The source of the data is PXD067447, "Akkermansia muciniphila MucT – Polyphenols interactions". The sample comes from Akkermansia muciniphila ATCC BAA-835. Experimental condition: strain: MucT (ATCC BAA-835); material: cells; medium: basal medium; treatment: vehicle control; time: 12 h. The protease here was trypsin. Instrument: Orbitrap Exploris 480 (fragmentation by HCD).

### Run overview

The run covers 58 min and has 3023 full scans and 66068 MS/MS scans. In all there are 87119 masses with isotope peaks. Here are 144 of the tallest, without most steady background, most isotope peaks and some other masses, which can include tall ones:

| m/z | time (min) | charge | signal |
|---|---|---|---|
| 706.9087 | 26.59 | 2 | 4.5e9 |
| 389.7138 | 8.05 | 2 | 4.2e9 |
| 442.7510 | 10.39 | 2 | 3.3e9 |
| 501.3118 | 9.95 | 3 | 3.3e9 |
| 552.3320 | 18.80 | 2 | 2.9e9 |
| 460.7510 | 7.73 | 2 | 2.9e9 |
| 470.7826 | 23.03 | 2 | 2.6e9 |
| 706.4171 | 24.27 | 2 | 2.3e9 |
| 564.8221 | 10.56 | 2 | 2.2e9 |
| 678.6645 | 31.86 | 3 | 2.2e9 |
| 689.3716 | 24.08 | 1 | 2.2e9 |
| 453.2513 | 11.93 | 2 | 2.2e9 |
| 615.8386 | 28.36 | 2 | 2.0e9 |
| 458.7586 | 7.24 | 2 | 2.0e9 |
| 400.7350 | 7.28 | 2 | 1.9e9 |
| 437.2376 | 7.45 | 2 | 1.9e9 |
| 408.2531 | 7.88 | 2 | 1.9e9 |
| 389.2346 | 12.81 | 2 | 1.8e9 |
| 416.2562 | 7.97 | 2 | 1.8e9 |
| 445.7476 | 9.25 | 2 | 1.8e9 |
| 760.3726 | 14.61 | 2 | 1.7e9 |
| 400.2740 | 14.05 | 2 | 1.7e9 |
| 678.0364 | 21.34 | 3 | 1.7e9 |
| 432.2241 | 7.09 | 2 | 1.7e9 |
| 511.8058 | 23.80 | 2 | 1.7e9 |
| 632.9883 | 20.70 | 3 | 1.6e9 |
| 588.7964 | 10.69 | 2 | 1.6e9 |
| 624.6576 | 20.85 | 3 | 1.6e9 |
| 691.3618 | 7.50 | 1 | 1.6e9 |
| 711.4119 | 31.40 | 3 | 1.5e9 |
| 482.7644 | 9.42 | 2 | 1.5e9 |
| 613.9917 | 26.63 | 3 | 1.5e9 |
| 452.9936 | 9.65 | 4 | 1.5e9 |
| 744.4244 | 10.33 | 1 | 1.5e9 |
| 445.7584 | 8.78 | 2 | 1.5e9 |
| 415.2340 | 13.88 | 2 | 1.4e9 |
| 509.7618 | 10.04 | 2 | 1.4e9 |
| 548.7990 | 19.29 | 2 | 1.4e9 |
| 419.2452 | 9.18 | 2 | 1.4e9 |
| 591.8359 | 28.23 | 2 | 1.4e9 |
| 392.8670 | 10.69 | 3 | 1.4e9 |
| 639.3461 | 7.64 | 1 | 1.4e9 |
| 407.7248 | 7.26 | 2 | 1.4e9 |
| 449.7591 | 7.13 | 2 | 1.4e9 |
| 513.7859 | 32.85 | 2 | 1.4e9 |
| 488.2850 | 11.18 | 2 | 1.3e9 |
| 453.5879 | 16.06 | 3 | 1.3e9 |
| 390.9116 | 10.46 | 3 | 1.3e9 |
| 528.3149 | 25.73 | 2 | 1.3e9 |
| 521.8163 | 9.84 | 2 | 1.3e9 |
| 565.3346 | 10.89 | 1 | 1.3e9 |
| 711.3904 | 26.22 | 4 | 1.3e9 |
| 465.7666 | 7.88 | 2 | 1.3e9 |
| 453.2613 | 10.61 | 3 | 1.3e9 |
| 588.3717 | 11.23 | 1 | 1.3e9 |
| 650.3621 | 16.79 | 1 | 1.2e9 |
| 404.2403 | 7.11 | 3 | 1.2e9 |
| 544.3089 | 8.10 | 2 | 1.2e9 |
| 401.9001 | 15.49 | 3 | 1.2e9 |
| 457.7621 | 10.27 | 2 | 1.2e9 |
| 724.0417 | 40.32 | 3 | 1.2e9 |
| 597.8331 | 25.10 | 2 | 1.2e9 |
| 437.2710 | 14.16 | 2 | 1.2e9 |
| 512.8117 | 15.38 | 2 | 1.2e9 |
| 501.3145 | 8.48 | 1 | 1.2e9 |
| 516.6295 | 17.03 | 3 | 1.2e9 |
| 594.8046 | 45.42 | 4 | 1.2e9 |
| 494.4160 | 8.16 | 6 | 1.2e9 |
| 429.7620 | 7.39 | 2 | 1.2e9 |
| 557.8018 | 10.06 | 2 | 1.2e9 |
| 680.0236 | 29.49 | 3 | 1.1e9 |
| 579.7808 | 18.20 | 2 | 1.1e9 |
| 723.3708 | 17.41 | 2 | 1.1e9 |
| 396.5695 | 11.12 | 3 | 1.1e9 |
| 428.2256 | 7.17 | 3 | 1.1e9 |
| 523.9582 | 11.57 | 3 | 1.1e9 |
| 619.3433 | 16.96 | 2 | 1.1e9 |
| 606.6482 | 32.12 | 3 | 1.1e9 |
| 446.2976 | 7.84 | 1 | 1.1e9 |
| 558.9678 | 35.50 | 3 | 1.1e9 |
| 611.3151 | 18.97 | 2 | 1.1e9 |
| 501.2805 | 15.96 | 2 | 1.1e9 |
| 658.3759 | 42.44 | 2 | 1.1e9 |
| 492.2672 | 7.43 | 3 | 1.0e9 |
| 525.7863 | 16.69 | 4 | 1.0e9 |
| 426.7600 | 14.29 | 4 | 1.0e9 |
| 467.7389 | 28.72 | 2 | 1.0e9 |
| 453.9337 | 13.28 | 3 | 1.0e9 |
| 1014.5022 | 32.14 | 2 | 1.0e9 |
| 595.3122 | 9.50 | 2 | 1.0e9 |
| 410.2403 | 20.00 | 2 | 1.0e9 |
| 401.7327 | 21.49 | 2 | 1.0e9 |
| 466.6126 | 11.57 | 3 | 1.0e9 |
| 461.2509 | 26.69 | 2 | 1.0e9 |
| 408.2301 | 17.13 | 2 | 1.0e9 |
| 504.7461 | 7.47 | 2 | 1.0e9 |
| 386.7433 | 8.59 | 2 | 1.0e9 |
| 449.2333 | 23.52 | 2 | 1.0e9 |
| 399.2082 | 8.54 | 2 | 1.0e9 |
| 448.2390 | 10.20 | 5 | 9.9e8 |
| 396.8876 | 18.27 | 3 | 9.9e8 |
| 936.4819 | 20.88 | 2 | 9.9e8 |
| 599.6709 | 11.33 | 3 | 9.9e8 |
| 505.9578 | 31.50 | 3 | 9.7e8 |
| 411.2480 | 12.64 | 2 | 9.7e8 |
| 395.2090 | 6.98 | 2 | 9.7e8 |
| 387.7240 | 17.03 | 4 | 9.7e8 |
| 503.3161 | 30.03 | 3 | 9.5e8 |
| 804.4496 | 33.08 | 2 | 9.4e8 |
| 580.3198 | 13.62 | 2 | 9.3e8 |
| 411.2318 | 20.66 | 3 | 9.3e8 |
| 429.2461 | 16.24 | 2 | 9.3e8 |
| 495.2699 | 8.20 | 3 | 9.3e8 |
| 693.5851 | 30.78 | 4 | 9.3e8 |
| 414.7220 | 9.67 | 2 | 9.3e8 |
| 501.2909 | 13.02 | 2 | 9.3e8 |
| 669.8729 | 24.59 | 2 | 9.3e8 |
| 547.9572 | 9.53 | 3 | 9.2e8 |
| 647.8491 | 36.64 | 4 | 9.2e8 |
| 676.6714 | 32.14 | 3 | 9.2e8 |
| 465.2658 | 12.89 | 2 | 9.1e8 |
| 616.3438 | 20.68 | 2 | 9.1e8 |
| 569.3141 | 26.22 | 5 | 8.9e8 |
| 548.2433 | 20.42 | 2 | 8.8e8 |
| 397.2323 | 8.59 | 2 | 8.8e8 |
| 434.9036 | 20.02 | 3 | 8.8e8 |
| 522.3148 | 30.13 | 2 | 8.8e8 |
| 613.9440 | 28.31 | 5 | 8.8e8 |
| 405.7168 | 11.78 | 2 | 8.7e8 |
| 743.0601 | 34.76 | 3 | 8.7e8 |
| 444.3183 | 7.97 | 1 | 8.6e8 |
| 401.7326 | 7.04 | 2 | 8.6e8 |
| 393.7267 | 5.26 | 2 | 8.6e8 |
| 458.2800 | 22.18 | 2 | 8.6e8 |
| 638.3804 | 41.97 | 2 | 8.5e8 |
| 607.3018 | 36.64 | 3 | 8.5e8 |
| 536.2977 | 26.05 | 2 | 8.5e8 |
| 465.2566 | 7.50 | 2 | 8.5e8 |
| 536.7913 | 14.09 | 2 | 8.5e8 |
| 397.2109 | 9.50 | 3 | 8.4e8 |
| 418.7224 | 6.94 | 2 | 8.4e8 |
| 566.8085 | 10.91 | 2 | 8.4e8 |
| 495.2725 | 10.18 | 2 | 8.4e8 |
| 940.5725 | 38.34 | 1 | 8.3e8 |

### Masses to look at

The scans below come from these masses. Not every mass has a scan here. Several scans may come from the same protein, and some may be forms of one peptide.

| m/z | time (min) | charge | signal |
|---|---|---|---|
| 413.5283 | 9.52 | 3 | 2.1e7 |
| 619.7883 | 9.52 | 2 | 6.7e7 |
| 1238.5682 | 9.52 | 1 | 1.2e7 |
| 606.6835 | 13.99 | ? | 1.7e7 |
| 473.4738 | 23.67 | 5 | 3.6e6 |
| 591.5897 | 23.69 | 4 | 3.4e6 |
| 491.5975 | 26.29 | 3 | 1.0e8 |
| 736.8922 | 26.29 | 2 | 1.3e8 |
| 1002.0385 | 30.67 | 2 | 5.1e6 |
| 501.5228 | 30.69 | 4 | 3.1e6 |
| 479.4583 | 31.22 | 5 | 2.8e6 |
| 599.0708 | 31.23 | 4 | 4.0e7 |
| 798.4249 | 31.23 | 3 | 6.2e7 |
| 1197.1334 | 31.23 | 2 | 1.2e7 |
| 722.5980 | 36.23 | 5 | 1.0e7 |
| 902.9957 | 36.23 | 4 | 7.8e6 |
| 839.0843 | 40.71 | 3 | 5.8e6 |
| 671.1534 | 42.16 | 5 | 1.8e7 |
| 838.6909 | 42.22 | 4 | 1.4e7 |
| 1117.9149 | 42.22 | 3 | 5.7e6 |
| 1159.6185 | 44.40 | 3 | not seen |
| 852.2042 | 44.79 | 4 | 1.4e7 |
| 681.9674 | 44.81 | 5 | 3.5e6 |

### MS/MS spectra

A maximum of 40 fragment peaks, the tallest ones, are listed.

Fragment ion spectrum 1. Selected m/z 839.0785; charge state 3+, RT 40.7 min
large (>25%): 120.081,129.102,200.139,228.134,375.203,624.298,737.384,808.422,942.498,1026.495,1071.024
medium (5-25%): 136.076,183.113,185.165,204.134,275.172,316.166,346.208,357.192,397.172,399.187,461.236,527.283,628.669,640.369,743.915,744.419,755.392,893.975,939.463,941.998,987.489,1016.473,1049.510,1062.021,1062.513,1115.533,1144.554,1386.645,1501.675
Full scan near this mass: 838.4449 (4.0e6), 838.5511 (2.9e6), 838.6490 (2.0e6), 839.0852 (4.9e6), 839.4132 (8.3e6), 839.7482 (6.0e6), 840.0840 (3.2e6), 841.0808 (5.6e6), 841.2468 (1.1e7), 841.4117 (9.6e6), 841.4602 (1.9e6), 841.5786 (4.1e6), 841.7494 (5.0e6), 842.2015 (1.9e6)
Hits: {"NLFPATEKLDGCTVSMALYDAAGK": "99%"}
Interpreted peaks: y2 (204.134), y3 (275.172), y4 (346.208), y5 (461.236), y6 (624.298), y7 (737.384), y8 (808.422), y9 (939.463), y10 (1026.495), y14 (1386.645), y15 (1501.675), y21++ (1071.024), y22++ (1144.554), b2 (228.134), b3 (375.203), y1-H2O (129.102), y21-H2O++ (1062.021), y21-NH3++ (1062.513), b3-H2O (357.192), a2 (200.139), int(FPA) (316.166), int(PATE) (399.187), int(PATEK) (527.283), int(PATEKL) (640.369), F immonium (120.081), Y immonium (136.076)

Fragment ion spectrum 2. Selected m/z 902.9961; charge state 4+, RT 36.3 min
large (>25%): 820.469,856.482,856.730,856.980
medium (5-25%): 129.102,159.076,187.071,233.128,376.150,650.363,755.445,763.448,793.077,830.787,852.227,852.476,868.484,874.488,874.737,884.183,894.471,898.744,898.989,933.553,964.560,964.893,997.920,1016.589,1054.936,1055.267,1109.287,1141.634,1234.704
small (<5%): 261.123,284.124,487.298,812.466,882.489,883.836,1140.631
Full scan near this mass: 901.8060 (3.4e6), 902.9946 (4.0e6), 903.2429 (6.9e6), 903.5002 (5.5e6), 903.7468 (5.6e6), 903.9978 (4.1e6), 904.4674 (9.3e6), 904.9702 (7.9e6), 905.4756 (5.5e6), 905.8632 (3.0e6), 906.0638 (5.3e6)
Hits: {"DAPYDGVLEKPLRITGMKDFKTSLLGIYSKPR": "90%"}
Interpreted peaks: y4 (487.298), y5 (650.363), y6 (763.448), y7 (820.469), y8 (933.553), y11 (1234.704), y13++ (755.445), y25+++ (964.560), y27+++ (1016.589), y28+++ (1054.936), y29+++ (1109.287), y30+++ (1141.634), y30++++ (856.482), b2 (187.071), b3 (284.124), y15-NH3++ (868.484), a2 (159.076), prec-NH3++++ (898.744), int(PYD) (376.150), y30++++ iso1 (856.730), y30++++ iso2 (856.980), prec-NH3++++ iso1 (898.989), y25+++ iso1 (964.893), y28+++ iso1 (1055.267)

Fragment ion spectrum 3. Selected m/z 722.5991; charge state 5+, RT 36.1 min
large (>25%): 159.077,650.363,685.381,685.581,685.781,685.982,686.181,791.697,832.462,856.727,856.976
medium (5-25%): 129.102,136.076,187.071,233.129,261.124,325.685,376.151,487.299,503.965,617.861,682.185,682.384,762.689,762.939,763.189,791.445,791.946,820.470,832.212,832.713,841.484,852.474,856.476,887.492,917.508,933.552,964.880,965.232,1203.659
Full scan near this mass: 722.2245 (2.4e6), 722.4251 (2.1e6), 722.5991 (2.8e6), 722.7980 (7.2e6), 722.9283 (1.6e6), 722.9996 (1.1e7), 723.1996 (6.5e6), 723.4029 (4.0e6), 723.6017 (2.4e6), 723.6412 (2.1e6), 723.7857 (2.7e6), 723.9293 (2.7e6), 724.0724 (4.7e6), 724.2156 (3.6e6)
Same neutral mass as scan 2, at another charge and at about the same time. Shared peaks include scan 2's b2, y4, y5, y7 and y8.
Hits: {"DAPYDGVLEKPLRITGMKDFKTSLLGIYSKPR": "60%", "another sequence or form": "40%"}
Interpreted peaks: y4 (487.299), y5 (650.363), y5++ (325.685), y7 (820.470), y8 (933.552), y11++ (617.861), y13+++ (503.965), y30^5 (685.381), b2 (187.071), a2 (159.077), prec+++ (1203.659), Y immonium (136.076), y30^5 iso1 (685.581), y30^5 iso2 (685.781), y30^5 iso3 (685.982)

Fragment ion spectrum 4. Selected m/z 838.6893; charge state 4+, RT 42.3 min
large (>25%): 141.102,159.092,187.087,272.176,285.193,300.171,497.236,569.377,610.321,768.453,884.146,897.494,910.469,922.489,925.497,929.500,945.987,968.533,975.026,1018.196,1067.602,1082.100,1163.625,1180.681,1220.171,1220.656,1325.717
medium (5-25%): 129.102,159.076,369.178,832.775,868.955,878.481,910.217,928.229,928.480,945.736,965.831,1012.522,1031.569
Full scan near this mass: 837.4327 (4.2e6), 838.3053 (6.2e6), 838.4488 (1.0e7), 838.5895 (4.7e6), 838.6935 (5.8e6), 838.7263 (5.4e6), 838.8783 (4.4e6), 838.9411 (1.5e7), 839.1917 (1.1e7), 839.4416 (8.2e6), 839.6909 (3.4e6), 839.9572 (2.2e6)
Hits: {"LWSAEDPNLYTLVLTLKRDGKTEEMVSSR": "90%"}
Interpreted peaks: y15++ (868.955), y16++ (925.497), y17++ (975.026), y18++ (1031.569), y19++ (1082.100), y20++ (1163.625), y21++ (1220.171), y23++ (1325.717), y23+++ (884.146), y24+++ (922.489), y27+++ (1018.196), b2 (300.171), a2 (272.176), int(SA) (159.076), W immonium (159.092)

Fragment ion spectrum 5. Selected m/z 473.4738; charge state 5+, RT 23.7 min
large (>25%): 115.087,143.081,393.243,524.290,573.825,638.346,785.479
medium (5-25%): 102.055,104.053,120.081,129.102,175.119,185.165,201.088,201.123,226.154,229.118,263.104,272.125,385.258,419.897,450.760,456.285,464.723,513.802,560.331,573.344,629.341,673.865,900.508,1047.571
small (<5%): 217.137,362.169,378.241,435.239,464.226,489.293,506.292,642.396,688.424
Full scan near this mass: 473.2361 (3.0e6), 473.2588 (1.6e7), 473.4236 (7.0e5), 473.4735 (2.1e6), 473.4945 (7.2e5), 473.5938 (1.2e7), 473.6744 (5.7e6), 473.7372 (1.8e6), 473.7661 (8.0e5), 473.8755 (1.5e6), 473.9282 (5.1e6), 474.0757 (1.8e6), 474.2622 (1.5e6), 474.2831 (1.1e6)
Hits: {"LVEPVKPKDAPYDGVLEKPLR": "90%"}
Interpreted peaks: y1 (175.119), y3 (385.258), y5 (642.396), y6++ (378.241), y8++ (456.285), y9++ (513.802), a2 (185.165), E immonium (102.055)
Likely co-fragmented peptide: AAEVFDPKAWKR (3+), giving b2 (143.081), b3 (272.125), y3 (489.293), y4 (560.331), y5 (688.424), y6 (785.479), y7 (900.508), y8 (1047.571)

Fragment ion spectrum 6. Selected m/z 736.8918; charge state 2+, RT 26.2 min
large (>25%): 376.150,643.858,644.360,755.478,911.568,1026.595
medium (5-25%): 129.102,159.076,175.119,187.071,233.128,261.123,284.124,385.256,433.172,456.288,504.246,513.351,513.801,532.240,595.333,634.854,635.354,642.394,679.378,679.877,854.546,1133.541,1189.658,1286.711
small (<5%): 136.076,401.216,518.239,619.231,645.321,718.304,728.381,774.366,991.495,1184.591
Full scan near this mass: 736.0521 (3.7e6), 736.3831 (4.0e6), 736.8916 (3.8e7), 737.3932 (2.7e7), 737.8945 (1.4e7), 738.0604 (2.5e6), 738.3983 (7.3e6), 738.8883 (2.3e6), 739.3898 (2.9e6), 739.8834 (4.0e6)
Compared with scan 5, this peptide measures about 890.56 Da lighter. Recurring here: that scan's y1, y3, y5, y8++ and y9++.
Hits: {"DAPYDGVLEKPLR": "99%"}
Interpreted peaks: y1 (175.119), y3 (385.256), y4 (513.351), y5 (642.394), y6 (755.478), y7 (854.546), y8 (911.568), y8++ (456.288), y9 (1026.595), y9++ (513.801), y10 (1189.658), y10++ (595.333), y11 (1286.711), y11++ (643.858), y12++ (679.378), b2 (187.071), b3 (284.124), b6 (619.231), b7 (718.304), y11-H2O++ (634.854), a2 (159.076), prec-NH3++ (728.381), int(PY-CO) (233.128), int(PY) (261.123), int(PYD) (376.150), int(PYDG) (433.172), int(PYDGV) (532.240), int(PYDGVL) (645.321), Y immonium (136.076), y11-H2O++ iso1 (635.354), y11++ iso1 (644.360), y12++ iso1 (679.877)

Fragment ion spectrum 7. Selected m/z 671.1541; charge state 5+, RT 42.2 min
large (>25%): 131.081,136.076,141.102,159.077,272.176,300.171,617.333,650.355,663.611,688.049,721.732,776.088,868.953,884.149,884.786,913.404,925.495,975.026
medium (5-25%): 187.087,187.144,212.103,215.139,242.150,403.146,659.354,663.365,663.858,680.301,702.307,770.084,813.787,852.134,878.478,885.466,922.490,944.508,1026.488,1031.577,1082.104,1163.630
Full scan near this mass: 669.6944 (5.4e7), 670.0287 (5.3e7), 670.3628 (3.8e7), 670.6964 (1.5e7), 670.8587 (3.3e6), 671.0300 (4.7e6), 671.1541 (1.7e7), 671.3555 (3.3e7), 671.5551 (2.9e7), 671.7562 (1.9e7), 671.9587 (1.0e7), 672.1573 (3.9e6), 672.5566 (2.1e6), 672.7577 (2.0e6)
The same neutral mass as scan 4, in a different charge state and at about the same time. The peaks in common include that scan's y15++, y16++, y17++, y18++, y19++, y20++, y23+++ and y24+++.
Hits: {"LWSAEDPNLYTLVLTLKRDGKTEEMVSSR": "90%"}
Interpreted peaks: y15++ (868.953), y16++ (925.495), y16+++ (617.333), y17++ (975.026), y17+++ (650.355), y18++ (1031.577), y18+++ (688.049), y19++ (1082.104), y19+++ (721.732), y20++ (1163.630), y20+++ (776.088), y21+++ (813.787), y23+++ (884.149), y24+++ (922.490), b2 (300.171), b6 (702.307), b8 (913.404), b9 (1026.488), a2 (272.176), int(SA-CO) (131.081), int(SA) (159.077), int(TL-CO) (187.144), int(PN) (212.103), int(TL) (215.139), int(SAED) (403.146), Y immonium (136.076)

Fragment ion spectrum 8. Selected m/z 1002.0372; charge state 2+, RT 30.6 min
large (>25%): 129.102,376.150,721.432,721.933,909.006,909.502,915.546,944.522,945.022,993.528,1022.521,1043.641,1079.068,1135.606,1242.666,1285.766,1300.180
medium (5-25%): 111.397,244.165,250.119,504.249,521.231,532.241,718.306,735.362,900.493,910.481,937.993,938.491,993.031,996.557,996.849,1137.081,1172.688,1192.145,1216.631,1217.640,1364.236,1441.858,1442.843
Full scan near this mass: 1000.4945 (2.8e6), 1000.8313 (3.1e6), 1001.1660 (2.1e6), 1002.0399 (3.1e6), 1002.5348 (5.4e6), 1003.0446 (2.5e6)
Relative to scan 6, this peptide measures about 530.29 Da heavier. Recurring here: that scan's b7. Shifted by that mass: scan 6's y3 to 915.546 (y8 here), y4 to 1043.641 (y9 here), y5 to 1172.688 (y10 here), y6 to 1285.766 (y11 here), y8 to 1441.858 (y13 here).
Hits: {"DAPYDGVLEKPLRITGMK": "90%"}
Interpreted peaks: y8 (915.546), y9 (1043.641), y10 (1172.688), y11 (1285.766), y13 (1441.858), y13++ (721.432), y16++ (909.006), y17++ (944.522), b7 (718.306), y1-H2O (129.102), y16-NH3++ (900.493), prec-H2O++ (993.031), prec-NH3++ (993.528), int(PYD) (376.150), int(PYDGV) (532.241), y13++ iso1 (721.933), y16++ iso1 (909.502), y17++ iso1 (945.022)

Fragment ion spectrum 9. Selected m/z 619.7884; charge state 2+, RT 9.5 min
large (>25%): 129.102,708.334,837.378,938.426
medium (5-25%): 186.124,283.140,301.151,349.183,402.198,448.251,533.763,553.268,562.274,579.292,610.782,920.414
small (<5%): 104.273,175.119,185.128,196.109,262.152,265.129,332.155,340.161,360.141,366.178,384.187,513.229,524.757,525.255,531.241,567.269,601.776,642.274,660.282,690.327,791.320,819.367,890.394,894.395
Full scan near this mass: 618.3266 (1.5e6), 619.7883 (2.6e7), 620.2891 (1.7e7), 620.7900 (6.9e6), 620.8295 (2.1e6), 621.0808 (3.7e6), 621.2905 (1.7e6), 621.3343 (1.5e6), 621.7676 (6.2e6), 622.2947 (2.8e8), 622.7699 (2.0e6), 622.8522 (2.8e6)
Hits: {"DGKTEEMVSSR": "99%"}
Interpreted peaks: y1 (175.119), y2 (262.152), y3 (349.183), y4 (448.251), y5 (579.292), y6 (708.334), y7 (837.378), y8 (938.426), y9++ (533.763), y10++ (562.274), b3 (301.151), b4 (402.198), b5 (531.241), b6 (660.282), b7 (791.320), b8 (890.394), y3-NH3 (332.155), y6-H2O (690.327), y7-H2O (819.367), y8-H2O (920.414), y9-H2O++ (524.757), y9-NH3++ (525.255), y10-H2O++ (553.268), b3-H2O (283.140), b4-H2O (384.187), b5-H2O (513.229), b6-H2O (642.274), prec-H2O++ (610.782), int(GK) (186.124), int(TEE) (360.141)

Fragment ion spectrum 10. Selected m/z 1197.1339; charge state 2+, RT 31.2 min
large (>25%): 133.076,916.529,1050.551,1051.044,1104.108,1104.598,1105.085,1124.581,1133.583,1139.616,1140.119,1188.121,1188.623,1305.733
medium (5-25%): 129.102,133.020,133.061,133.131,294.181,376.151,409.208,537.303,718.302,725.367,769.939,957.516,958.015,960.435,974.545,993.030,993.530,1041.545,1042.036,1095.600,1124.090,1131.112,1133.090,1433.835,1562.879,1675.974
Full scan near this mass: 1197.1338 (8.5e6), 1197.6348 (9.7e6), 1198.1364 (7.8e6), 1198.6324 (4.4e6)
Relative to scan 8, this peptide measures about 390.19 Da heavier. Recurring here: scan 8's b7. Shifted by that mass, divided by the ion's charge: that scan's y8 to 1305.733 (y11 here), y9 to 1433.835 (y12 here), y10 to 1562.879 (y13 here), y11 to 1675.974 (y14 here), y13++ to 916.529 (y16++ here).
Hits: {"DAPYDGVLEKPLRITGMKDFK": "99%"}
Interpreted peaks: y2 (294.181), y3 (409.208), y4 (537.303), y6 (725.367), y9 (1095.600), y11 (1305.733), y12 (1433.835), y13 (1562.879), y14 (1675.974), y16++ (916.529), y19++ (1104.108), y20++ (1139.616), b7 (718.302), b9 (960.435), b18++ (993.030), b19++ (1050.551), b20++ (1124.090), y1-H2O (129.102), y20-NH3++ (1131.112), b19-H2O++ (1041.545), b19-NH3++ (1042.036), prec-H2O++ (1188.121), prec-NH3++ (1188.623), int(PYD) (376.151), b18++ iso1 (993.530), b19++ iso1 (1051.044), y20++ iso1 (1140.119)

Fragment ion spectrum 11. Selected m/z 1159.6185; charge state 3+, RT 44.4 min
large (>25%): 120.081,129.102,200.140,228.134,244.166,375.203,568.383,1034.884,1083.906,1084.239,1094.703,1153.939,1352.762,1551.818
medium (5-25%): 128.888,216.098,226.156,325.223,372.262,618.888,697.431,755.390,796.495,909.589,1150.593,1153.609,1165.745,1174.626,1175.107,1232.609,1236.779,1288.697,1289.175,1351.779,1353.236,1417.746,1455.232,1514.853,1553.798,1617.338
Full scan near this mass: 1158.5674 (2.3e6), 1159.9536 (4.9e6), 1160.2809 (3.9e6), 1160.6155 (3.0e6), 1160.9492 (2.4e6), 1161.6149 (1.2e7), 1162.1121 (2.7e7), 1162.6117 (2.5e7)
Hits: {"NLFPATEKLDGC[Propionamide]TVSMALYDAAGKLVEPVKPK": "35%", "another sequence or form": "65%"}
Interpreted peaks: y2 (244.166), y3 (372.262), y5 (568.383), y6 (697.431), y7 (796.495), y8 (909.589), y10 (1094.703), y11 (1165.745), y12 (1236.779), y12++ (618.888), y13 (1351.779), y14 (1514.853), y22++ (1174.626), y24++ (1288.697), y29++ (1551.818), y29+++ (1034.884), y30+++ (1083.906), b2 (228.134), b3 (375.203), b27++ (1455.232), b30++ (1617.338), y1-H2O (129.102), y2-H2O (226.156), a2 (200.140), prec-H2O+++ (1153.609), prec-NH3+++ (1153.939), int(PVK) (325.223), F immonium (120.081), y30+++ iso1 (1084.239)

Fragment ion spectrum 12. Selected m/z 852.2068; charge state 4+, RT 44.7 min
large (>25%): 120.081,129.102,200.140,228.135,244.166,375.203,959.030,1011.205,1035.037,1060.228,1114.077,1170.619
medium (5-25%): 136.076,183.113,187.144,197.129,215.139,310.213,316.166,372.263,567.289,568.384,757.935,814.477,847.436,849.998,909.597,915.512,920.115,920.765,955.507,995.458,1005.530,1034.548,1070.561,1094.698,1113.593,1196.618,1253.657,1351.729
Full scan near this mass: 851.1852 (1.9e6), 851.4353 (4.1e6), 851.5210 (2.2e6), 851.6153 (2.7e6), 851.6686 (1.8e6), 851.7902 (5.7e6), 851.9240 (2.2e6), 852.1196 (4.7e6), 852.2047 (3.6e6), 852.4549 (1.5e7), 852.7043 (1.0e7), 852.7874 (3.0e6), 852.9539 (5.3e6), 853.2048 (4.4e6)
Relative to scan 1, this peptide measures about 890.58 Da heavier. The peaks in common include that scan's b2 and b3. Shifted by that mass: scan 1's y2 to 1094.698 (y10 here).
Hits: {"NLFPATEKLDGCTVSMALYDAAGKLVEPVKPK": "90%"}
Interpreted peaks: y2 (244.166), y3 (372.263), y5 (568.384), y10 (1094.698), y14++ (757.935), y15++ (814.477), y16++ (849.998), y17++ (915.512), y18++ (959.030), y23++ (1196.618), y29+++ (1011.205), y30+++ (1060.228), b2 (228.135), b3 (375.203), y1-H2O (129.102), a2 (200.140), int(PV) (197.129), int(FPA) (316.166), F immonium (120.081), Y immonium (136.076)

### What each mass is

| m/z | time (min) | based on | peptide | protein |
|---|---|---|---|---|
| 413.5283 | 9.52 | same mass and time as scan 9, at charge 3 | DGKTEEMVSSR | beta-galactosidase (B2UQC2) |
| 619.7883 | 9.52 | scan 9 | DGKTEEMVSSR | beta-galactosidase (B2UQC2) |
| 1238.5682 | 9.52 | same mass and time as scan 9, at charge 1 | DGKTEEMVSSR | beta-galactosidase (B2UQC2) |
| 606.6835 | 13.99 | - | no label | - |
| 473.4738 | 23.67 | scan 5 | LVEPVKPKDAPYDGVLEKPLR | beta-galactosidase (B2UQC2) |
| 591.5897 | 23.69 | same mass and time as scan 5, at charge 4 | LVEPVKPKDAPYDGVLEKPLR | beta-galactosidase (B2UQC2) |
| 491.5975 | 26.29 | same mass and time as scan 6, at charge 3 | DAPYDGVLEKPLR | beta-galactosidase (B2UQC2) |
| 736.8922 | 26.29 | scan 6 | DAPYDGVLEKPLR | beta-galactosidase (B2UQC2) |
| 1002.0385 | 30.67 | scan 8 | DAPYDGVLEKPLRITGMK | beta-galactosidase (B2UQC2) |
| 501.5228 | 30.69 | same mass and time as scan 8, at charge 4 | DAPYDGVLEKPLRITGMK | beta-galactosidase (B2UQC2) |
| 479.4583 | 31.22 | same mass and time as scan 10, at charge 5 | DAPYDGVLEKPLRITGMKDFK | beta-galactosidase (B2UQC2) |
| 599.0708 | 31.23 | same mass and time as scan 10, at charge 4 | DAPYDGVLEKPLRITGMKDFK | beta-galactosidase (B2UQC2) |
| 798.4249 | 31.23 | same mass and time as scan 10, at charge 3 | DAPYDGVLEKPLRITGMKDFK | beta-galactosidase (B2UQC2) |
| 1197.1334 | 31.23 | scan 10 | DAPYDGVLEKPLRITGMKDFK | beta-galactosidase (B2UQC2) |
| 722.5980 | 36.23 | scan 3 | DAPYDGVLEKPLRITGMKDFKTSLLGIYSKPR (uncertain) | beta-galactosidase (B2UQC2), if the peptide is right |
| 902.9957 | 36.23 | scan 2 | DAPYDGVLEKPLRITGMKDFKTSLLGIYSKPR | beta-galactosidase (B2UQC2) |
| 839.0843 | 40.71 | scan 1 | NLFPATEKLDGCTVSMALYDAAGK | beta-galactosidase (B2UQC2) |
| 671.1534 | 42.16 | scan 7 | LWSAEDPNLYTLVLTLKRDGKTEEMVSSR | beta-galactosidase (B2UQC2) |
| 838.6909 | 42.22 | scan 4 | LWSAEDPNLYTLVLTLKRDGKTEEMVSSR | beta-galactosidase (B2UQC2) |
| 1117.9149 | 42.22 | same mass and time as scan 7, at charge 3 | LWSAEDPNLYTLVLTLKRDGKTEEMVSSR | beta-galactosidase (B2UQC2) |
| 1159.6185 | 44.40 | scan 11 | NLFPATEKLDGC[Propionamide]TVSMALYDAAGKLVEPVKPK (only a guess) | beta-galactosidase (B2UQC2), if the peptide is right |
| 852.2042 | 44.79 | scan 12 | NLFPATEKLDGCTVSMALYDAAGKLVEPVKPK | beta-galactosidase (B2UQC2) |
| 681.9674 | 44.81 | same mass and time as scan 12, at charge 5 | NLFPATEKLDGCTVSMALYDAAGKLVEPVKPK | beta-galactosidase (B2UQC2) |

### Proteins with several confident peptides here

- Scans 1, 2, 4, 5, 6, 7, 8, 9, 10 and 12: 9 peptides of beta-galactosidase (Amuc_0824, B2UQC2). These scans cover residues 302-394 of its 1264 residues. Scans 3 and 11 may belong here too.